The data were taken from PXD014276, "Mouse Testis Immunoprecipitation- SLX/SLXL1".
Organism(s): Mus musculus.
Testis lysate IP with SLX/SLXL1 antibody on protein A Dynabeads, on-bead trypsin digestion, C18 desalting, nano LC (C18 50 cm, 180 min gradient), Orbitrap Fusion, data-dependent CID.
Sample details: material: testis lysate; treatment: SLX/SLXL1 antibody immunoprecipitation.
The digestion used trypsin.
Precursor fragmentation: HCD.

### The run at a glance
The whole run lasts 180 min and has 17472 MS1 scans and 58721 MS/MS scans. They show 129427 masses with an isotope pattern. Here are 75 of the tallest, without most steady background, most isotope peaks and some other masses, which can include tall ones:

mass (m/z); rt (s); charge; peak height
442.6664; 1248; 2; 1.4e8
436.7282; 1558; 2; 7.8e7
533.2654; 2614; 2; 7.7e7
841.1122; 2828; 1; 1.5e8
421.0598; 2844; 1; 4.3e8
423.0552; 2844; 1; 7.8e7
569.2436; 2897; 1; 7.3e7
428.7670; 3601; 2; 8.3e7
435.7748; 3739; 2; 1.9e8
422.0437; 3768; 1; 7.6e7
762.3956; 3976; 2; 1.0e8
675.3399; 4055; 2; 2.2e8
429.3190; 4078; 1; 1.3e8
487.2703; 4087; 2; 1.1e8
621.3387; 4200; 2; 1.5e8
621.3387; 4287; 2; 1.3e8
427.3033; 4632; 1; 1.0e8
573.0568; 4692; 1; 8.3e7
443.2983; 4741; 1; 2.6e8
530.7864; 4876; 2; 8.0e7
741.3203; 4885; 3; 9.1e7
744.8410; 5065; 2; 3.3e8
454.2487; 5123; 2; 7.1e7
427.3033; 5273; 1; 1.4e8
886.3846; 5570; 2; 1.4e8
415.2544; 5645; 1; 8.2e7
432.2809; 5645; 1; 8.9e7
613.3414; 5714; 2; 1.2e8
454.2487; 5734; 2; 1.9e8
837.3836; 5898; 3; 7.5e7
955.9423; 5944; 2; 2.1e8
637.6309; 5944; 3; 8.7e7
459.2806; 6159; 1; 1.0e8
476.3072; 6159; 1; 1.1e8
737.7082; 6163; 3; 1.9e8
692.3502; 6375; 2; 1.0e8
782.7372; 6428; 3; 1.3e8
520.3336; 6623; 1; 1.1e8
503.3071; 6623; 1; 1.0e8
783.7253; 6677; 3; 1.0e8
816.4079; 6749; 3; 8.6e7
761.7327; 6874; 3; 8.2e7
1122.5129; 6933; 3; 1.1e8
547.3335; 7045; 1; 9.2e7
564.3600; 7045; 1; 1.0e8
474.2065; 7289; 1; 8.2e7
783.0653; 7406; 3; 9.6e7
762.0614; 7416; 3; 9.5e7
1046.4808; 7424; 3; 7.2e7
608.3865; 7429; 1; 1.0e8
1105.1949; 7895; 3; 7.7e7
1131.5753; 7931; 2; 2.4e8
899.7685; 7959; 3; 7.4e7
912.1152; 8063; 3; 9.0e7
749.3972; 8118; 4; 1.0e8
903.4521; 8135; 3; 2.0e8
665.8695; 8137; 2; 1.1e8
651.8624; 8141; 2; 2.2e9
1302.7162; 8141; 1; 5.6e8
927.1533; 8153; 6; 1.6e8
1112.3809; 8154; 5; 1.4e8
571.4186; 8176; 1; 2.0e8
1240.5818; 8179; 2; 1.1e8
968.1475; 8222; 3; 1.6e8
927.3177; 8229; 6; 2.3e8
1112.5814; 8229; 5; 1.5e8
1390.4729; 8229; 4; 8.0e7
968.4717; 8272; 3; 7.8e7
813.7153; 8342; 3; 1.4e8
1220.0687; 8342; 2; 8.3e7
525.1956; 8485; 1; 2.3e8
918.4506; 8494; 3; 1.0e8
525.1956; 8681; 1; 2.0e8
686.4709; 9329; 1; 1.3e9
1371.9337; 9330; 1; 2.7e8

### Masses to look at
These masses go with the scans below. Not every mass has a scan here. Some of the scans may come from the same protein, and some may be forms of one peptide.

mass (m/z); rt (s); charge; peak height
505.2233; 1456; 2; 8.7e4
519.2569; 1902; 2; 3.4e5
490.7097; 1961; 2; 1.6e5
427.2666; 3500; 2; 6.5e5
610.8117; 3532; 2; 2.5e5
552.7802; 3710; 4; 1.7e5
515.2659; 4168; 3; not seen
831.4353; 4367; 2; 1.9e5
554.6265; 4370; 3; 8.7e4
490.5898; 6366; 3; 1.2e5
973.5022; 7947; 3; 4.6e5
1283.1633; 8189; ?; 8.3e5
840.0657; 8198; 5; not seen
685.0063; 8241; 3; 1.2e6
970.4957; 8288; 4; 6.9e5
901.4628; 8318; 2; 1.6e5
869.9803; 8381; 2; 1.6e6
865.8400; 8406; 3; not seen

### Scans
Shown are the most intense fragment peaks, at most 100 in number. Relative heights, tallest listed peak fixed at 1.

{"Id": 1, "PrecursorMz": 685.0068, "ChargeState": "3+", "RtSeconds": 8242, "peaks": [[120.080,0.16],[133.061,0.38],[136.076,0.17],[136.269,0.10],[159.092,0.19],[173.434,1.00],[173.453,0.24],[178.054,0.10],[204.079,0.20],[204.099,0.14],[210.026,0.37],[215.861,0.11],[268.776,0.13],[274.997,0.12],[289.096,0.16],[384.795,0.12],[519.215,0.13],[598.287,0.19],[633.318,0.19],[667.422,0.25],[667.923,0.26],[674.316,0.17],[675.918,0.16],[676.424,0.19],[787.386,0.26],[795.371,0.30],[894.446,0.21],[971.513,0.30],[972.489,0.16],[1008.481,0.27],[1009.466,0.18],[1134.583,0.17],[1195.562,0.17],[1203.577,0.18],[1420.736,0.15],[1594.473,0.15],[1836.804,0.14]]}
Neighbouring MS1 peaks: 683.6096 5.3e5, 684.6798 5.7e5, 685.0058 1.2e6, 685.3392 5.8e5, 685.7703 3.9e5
Peak assignments:
- 674.316: y5
- 787.386: y6
- 971.513: y8
- 1134.583: y9
- 289.096: b3
- 204.079: a2
- 120.080: immonium F
- 136.076: immonium Y
Top hit: C(cam)AGFVVGDLYALLTHTC(cam)R
Posterior probability: 90%
Alternatives: none close

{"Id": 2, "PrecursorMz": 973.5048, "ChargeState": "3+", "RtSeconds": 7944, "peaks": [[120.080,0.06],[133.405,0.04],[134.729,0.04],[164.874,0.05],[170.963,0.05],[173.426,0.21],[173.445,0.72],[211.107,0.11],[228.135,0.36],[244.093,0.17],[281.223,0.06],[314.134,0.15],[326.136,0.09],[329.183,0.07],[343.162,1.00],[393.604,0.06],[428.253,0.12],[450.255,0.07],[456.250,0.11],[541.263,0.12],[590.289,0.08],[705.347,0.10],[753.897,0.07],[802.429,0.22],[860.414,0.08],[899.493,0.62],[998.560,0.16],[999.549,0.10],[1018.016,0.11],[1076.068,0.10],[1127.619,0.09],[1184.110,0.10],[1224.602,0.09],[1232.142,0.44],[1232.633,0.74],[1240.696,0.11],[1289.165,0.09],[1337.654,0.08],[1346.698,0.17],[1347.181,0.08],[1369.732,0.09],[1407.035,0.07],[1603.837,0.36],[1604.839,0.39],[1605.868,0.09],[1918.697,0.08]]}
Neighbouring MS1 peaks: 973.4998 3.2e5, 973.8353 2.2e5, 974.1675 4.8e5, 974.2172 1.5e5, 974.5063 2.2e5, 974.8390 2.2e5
Peak assignments:
- 590.289: y5
- 802.429: y7
- 899.493: y8
- 450.255: y8^2
- 998.560: y9
- 1127.619: y10
- 1240.696: y11
- 1369.732: y12
- 753.897: y13^2
- 1603.837: y14
- 1232.142: y22^2
- 228.135: b2
- 343.162: b3
- 456.250: b4
- 1337.654: y24-17^2
- 211.107: b2-17
- 326.136: b3-17
- 428.253: a4
- 244.093: internal QD
- 314.134: internal PTD
- 329.183: internal VQT
- 541.263: internal PTDVQ
- 120.080: immonium F
- 1604.839: y14 isotope
Top hit: VQDLPTDVQTAFPHELEVPVLSEAQR
Posterior probability: 90%
Alternatives: none close

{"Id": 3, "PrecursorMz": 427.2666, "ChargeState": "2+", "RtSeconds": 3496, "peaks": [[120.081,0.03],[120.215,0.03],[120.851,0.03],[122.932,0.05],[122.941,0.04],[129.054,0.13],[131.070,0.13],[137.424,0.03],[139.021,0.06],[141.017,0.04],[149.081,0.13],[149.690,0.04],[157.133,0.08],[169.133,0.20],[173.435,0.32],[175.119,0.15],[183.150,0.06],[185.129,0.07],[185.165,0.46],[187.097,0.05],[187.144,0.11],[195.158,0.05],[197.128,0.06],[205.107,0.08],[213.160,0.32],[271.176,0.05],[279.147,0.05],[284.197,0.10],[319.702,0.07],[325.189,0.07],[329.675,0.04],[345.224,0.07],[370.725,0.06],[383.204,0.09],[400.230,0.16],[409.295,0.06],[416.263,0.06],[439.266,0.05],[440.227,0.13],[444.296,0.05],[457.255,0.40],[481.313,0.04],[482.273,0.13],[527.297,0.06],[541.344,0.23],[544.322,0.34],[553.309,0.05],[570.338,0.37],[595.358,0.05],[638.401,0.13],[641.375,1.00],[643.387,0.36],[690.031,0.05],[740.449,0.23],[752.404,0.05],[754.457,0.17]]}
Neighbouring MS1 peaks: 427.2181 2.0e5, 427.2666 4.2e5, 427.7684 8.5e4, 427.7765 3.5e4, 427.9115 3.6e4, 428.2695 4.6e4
Peak assignments:
- 175.119: y1
- 400.230: y4
- 457.255: y5
- 570.338: y6
- 641.375: y7
- 754.457: y8
- 213.160: b2
- 284.197: b3
- 383.204: y4-17
- 440.227: y5-17
- 553.309: y6-17
- 185.165: a2
- 157.133: internal LA-28
- 185.129: internal LA
- 325.189: internal LGPG
Top hit: VLALGPGAR
Posterior probability: 99%
Alternatives: none close

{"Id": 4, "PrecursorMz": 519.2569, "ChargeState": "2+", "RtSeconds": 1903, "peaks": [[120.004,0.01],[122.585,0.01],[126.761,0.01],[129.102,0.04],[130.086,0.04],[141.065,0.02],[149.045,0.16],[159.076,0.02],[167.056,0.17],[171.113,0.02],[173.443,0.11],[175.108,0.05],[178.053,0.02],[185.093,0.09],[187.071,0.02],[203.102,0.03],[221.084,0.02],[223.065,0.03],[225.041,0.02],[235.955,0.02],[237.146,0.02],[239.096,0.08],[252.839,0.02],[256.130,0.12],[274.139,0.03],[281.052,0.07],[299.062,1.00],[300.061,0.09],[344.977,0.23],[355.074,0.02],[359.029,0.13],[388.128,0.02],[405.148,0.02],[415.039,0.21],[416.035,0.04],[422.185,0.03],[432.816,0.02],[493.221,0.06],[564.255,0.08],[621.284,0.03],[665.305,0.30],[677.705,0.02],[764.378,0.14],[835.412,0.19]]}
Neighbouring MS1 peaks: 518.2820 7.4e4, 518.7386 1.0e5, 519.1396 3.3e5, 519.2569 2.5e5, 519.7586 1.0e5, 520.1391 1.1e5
Peak assignments:
- 422.185: y3
- 493.221: y4
- 564.255: y5
- 665.305: y6
- 764.378: y7
- 835.412: y8
- 203.102: b2
- 274.139: b3
- 405.148: y3-17
- 185.093: b2-18
- 256.130: b3-18
- 175.108: a2
Top hit: TTAVTAAC(cam)SR
Posterior probability: 99%
Alternatives: none close

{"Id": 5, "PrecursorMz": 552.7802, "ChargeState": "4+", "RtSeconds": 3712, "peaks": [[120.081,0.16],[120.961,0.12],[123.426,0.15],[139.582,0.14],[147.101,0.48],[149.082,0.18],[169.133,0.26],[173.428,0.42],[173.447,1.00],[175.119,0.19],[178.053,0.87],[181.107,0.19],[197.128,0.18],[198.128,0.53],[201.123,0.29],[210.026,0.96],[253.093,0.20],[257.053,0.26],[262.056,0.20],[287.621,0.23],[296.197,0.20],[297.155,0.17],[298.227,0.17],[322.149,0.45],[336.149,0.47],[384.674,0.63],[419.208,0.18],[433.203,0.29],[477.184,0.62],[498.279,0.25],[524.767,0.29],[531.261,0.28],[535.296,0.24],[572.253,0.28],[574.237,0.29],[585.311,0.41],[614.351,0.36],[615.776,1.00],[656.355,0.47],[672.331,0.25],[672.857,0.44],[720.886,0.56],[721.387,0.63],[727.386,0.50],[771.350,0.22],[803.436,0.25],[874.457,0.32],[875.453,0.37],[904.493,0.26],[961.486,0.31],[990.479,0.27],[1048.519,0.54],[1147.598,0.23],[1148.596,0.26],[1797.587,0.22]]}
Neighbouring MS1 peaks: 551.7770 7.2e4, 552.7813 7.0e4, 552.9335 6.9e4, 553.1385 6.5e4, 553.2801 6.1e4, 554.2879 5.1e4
Peak assignments:
- 175.119: y1
- 498.279: y4
- 585.311: y5
- 656.355: y6
- 727.386: y7
- 874.457: y8
- 961.486: y9
- 1048.519: y10
- 524.767: y10^2
- 1147.598: y11
- 720.886: y14^2
- 253.093: b2
- 477.184: b4
- 574.237: b5
- 287.621: b5^2
- 336.149: b6^2
- 384.674: b7^2
- 433.203: b8^2
- 531.261: b10^2
- 296.197: internal PVV
- 322.149: internal SHP
- 120.081: immonium F
- 721.387: y14^2 isotope
- 1148.596: y11 isotope
Top hit: DHSHPPPPPVVSSFAASHSVR
Posterior probability: 99%
Alternatives: none close

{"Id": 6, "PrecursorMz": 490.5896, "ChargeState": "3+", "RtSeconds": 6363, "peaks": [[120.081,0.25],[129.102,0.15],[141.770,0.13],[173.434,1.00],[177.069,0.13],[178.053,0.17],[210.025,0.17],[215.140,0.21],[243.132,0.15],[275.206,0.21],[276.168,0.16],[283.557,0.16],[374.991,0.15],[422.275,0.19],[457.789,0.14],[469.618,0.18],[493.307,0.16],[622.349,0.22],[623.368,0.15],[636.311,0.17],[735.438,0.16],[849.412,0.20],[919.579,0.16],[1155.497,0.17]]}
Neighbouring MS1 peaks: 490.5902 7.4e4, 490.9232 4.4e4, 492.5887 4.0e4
Peak assignments:
- 275.206: y2
- 422.275: y3
- 493.307: y4
- 622.349: y5
- 735.438: y6
- 243.132: b2
- 129.102: y1-18
- 215.140: a2
- 120.081: immonium F
Top hit: IEETDFLEAFKK
Posterior probability: 99%
Alternatives: none close

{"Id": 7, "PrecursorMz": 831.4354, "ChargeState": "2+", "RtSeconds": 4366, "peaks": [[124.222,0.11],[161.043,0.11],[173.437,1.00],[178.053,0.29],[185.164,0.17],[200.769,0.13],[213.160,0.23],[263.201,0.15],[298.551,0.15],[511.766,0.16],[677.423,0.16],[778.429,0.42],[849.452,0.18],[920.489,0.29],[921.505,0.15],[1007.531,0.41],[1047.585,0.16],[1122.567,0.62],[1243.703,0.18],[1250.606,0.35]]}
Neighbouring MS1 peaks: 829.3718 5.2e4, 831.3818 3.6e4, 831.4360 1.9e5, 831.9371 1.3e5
Peak assignments:
- 778.429: y6
- 849.452: y7
- 920.489: y8
- 1007.531: y9
- 1122.567: y10
- 1250.606: y11
- 213.160: b2
- 185.164: a2
Top hit: VLAQQDSAAAQQYIR
Posterior probability: 99%
Alternatives: none close

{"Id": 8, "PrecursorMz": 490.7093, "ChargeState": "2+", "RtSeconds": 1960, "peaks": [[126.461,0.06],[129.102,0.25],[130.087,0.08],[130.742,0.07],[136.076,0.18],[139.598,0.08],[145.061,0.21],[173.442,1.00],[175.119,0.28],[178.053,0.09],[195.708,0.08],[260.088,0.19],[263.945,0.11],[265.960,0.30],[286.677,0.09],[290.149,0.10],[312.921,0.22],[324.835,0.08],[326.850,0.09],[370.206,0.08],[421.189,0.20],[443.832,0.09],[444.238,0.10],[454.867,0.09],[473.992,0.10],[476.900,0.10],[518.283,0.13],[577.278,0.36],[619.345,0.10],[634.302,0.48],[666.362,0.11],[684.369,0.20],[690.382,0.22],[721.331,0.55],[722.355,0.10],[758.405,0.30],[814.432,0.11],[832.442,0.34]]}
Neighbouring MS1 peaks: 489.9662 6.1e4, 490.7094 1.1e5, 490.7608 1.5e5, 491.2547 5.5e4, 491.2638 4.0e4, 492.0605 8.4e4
Peak assignments:
- 175.119: y1
- 290.149: y2
- 421.189: y3
- 577.278: y5
- 634.302: y6
- 721.331: y7
- 145.061: b2
- 260.088: b3
Top hit: SGDSGGVMDR
Posterior probability: 99%
Alternatives: none close

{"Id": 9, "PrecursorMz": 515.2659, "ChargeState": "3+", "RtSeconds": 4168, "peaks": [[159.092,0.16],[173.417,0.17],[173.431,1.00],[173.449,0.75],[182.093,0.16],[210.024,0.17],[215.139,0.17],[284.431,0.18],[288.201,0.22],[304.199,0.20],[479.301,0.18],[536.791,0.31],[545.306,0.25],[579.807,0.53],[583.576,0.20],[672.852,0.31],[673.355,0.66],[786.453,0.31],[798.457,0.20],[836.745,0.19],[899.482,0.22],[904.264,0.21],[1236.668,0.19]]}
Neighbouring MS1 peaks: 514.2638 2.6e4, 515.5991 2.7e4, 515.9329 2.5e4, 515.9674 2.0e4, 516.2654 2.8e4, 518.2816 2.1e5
Peak assignments:
- 288.201: y2
- 798.457: y6
- 579.807: y9^2
- 672.852: y10^2
- 182.093: b2-18
- 159.092: immonium W
Top hit: QAWSC(cam)LQRPEIR
Posterior probability: 90%
Alternatives: none close

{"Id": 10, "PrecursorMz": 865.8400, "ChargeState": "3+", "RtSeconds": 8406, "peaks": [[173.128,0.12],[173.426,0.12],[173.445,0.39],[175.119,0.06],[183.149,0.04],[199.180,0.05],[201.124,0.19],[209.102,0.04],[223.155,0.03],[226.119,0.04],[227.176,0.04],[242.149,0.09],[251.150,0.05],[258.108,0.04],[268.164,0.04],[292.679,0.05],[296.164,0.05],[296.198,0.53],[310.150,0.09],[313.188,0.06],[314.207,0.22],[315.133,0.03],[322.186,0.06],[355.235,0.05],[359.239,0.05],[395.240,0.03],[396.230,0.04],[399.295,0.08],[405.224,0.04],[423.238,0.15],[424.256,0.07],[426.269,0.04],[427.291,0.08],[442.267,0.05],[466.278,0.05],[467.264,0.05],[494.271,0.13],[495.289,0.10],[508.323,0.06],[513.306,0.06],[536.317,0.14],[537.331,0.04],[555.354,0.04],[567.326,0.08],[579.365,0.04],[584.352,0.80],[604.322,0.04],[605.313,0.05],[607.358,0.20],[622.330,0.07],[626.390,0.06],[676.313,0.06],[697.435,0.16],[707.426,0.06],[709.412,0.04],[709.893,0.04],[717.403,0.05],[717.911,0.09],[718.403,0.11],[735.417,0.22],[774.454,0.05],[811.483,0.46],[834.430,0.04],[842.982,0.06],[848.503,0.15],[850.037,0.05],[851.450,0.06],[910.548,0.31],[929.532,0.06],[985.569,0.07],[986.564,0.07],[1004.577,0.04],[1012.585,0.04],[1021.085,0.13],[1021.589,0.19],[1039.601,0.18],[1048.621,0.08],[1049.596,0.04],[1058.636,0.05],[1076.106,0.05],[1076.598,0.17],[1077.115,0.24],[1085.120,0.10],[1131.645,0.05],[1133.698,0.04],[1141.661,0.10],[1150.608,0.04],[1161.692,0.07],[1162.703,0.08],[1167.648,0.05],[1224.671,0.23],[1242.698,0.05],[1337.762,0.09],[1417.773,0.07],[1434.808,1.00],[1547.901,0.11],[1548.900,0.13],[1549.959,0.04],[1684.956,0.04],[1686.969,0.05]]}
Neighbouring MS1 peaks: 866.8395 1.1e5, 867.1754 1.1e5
Peak assignments:
- 175.119: y1
- 359.239: y3
- 584.352: y5
- 292.679: y5^2
- 697.435: y6
- 811.483: y7
- 910.548: y8
- 1039.601: y9
- 1167.648: y10
- 1224.671: y11
- 1337.762: y12
- 1434.808: y13
- 717.911: y13^2
- 1547.901: y14
- 774.454: y14^2
- 1684.956: y15
- 842.982: y15^2
- 985.569: y18^2
- 1021.085: y19^2
- 1085.120: y20^2
- 1141.661: y21^2
- 201.124: b2
- 314.207: b3
- 427.291: b4
- 555.354: b5
- 626.390: b6
- 1048.621: b10
- 1161.692: b11
- 567.326: y5-17
- 1021.589: y9-18
- 1150.608: y10-17
- 604.322: y11-17^2
- 1417.773: y13-17
- 1012.585: y19-17^2
- 1076.106: y20-18^2
- 1076.598: y20-17^2
- 296.198: b3-18
- 537.331: b5-18
- 173.128: a2
- 399.295: a4
- 199.180: internal IL-28
- 209.102: internal AH
- 223.155: internal HL-28
- 226.119: internal PQ
- 227.176: internal IL
- 242.149: internal LQ
- 251.150: internal HL
- 258.108: internal QE
- 310.150: internal TAH
- 313.188: internal LQA
- 315.133: internal GQE
- 322.186: internal AHL
- 355.235: internal ILQ
- 423.238: internal LTAH
- 424.256: internal VNLP
- 442.267: internal SILQ
- 1162.703: b11 isotope
- 1548.900: y14 isotope
Top hit: LSILQALTAHLPLGQEVNLPQLAR
Posterior probability: 99%
Alternatives: none close

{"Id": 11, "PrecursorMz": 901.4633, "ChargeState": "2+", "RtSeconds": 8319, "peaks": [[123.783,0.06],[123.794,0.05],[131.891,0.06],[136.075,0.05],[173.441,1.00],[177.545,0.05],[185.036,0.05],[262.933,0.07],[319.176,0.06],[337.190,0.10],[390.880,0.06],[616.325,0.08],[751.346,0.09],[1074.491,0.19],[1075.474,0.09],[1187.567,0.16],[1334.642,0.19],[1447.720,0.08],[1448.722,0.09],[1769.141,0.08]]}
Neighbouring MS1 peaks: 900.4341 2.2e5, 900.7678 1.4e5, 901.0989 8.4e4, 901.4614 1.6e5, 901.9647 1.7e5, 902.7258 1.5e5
Peak assignments:
- 616.325: y5
- 1074.491: y9
- 1187.567: y10
- 1334.642: y11
- 1447.720: y12
- 337.190: b4-18
- 1448.722: y12 isotope
Top hit: GPSLLFLDEVDALC(cam)PR
Posterior probability: 90%
Alternatives: none close

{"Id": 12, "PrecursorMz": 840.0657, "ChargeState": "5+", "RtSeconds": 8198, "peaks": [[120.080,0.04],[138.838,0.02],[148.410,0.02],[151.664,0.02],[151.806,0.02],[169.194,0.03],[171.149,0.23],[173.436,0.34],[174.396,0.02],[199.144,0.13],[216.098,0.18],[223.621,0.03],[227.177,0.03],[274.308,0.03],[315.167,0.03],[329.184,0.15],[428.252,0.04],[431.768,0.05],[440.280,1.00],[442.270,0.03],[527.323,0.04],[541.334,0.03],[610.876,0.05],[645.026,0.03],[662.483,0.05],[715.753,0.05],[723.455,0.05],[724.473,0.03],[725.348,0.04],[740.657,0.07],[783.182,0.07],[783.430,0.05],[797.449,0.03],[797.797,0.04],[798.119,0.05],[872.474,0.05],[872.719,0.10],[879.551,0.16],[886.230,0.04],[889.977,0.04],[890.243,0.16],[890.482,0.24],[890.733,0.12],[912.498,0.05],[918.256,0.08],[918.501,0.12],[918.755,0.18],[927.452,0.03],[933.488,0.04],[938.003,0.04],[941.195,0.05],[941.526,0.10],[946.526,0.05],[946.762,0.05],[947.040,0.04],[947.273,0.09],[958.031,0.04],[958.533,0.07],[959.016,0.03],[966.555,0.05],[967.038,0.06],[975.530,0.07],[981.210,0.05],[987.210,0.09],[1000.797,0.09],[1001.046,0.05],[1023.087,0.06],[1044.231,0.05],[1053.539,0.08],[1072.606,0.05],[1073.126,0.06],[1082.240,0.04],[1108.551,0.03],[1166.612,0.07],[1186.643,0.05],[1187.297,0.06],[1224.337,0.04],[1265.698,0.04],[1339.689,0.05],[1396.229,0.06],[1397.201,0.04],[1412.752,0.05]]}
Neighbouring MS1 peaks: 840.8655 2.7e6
Peak assignments:
- 879.551: y8
- 440.280: y8^2
- 610.876: y11^2
- 966.555: y18^2
- 1023.087: y19^2
- 1072.606: y20^2
- 797.449: y22^3
- 941.195: y26^3
- 199.144: b2
- 527.323: b5
- 431.768: y8-17^2
- 958.031: y18-17^2
- 171.149: a2
- 315.167: internal VSQ
- 329.184: internal SQL
- 428.252: internal VSQL
- 120.080: immonium F
- 941.526: y26^3 isotope
- 958.533: y18-17^2 isotope
Top hit: VVSQLLAELDGLHSTQDVFVIGATNRPDLLDPALLRPGR
Posterior probability: 60%
Alternatives: none close

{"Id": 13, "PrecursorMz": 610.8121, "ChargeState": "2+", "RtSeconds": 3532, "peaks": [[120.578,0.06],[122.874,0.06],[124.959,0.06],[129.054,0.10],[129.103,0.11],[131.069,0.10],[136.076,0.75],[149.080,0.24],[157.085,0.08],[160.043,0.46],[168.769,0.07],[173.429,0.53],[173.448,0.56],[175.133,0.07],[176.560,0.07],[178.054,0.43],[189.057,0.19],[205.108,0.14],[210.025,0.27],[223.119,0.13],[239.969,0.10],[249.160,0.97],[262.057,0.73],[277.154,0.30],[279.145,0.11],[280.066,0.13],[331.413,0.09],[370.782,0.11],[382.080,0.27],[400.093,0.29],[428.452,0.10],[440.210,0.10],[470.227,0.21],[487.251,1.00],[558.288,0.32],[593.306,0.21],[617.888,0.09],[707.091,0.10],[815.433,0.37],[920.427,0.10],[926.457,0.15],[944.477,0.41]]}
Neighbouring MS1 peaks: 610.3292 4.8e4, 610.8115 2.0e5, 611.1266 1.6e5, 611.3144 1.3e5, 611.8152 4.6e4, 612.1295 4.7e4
Peak assignments:
- 487.251: y4
- 558.288: y5
- 815.433: y8
- 944.477: y9
- 277.154: b2
- 129.103: y1-18
- 470.227: y4-17
- 926.457: y9-18
- 249.160: a2
- 136.076: immonium Y
Top hit: YLEGSIAPENK
Posterior probability: 90%
Alternatives: none close

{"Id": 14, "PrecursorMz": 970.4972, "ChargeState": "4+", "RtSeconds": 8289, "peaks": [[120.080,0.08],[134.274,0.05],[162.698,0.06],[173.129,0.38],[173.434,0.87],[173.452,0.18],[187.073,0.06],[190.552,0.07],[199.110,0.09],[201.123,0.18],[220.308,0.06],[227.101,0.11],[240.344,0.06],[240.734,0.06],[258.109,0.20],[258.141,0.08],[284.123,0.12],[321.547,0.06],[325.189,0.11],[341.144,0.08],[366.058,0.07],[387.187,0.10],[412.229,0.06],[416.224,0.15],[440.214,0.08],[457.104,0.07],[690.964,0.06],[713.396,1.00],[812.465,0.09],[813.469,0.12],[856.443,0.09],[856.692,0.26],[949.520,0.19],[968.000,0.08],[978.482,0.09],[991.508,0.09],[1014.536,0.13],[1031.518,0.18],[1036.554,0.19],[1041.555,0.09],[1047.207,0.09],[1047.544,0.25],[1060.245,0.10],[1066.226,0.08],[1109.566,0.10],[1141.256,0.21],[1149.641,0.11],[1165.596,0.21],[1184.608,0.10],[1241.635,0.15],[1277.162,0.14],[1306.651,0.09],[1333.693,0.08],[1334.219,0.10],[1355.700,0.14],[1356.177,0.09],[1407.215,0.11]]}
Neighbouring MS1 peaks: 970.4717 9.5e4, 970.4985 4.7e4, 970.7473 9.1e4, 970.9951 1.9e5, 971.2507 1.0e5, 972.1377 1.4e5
Peak assignments:
- 416.224: y4
- 713.396: y7
- 812.465: y8
- 949.520: y9
- 1036.554: y10
- 1149.641: y11
- 1014.536: y30^3
- 1141.256: y34^3
- 201.123: b2
- 258.141: b3
- 387.187: b4
- 440.214: b5-18
- 173.129: a2
- 258.109: internal GEA
- 284.123: internal PEG
- 120.080: immonium F
Top hit: TVGEAPEGPASAFLADTTHTSLYLAGTALSHVPSLPSGR
Posterior probability: 90%
Alternatives: none close

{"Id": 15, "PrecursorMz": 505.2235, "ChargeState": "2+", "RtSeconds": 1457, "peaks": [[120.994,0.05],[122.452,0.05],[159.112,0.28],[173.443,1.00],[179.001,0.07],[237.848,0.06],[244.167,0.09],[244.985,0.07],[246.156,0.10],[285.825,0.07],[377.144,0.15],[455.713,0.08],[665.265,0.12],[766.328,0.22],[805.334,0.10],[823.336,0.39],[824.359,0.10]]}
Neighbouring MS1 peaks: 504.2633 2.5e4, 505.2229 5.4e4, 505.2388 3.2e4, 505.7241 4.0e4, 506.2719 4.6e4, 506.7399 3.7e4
Peak assignments:
- 246.156: y2
- 665.265: y6
- 766.328: y7
- 823.336: y8
- 805.334: y8-18
- 159.112: a2
Top hit: SVGTSGC(cam)DAR
Posterior probability: 90%
Alternatives: none close

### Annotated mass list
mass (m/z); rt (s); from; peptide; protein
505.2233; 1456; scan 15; SVGTSGC(cam)DAR; Afg2b
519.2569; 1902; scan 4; TTAVTAAC(cam)SR; Pex6
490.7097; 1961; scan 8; SGDSGGVMDR; Pex6
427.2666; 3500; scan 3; VLALGPGAR; Pex6
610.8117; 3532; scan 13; YLEGSIAPENK; Pex6
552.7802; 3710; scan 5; DHSHPPPPPVVSSFAASHSVR; Pex6
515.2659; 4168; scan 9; QAWSC(cam)LQRPEIR; Tbc1d19
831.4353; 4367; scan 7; VLAQQDSAAAQQYIR; Tbc1d19
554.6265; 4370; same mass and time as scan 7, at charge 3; VLAQQDSAAAQQYIR; Tbc1d19
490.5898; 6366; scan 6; IEETDFLEAFKK; Afg2b
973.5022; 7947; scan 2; VQDLPTDVQTAFPHELEVPVLSEAQR; Pex6
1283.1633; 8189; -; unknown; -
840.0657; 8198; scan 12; VVSQLLAELDGLHSTQDVFVIGATNRPDLLDPALLRPGR (uncertain); Pex6, if the peptide is right
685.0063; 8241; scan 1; C(cam)AGFVVGDLYALLTHTC(cam)R; Pex6
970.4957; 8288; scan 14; TVGEAPEGPASAFLADTTHTSLYLAGTALSHVPSLPSGR; Pex6
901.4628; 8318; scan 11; GPSLLFLDEVDALC(cam)PR; Afg2b
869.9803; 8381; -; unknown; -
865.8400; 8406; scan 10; LSILQALTAHLPLGQEVNLPQLAR; Pex6

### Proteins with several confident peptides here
- Scans 1, 2, 3, 4, 5, 8, 10, 13 and 14: 9 peptides of Peroxisomal ATPase PEX6 (Pex6, Q99LC9). These scans cover residues 83-91, 172-192, 297-307, 389-427, 478-487, 577-626, 628-645 and 816-825 of its 981 residues. Scan 12 may belong here too.
- Scans 6, 11 and 15: 3 peptides of ATPase family gene 2 protein homolog B (Afg2b, A0A7N9VSG0). These scans cover residues 289-304, 427-438 and 569-578 of its 747 residues.
- Scans 7 and 9: 2 peptides of TBC1 domain family, member 19 (Tbc1d19, Q8VDV7). These scans cover residues 31-42 and 235-249 of its 526 residues.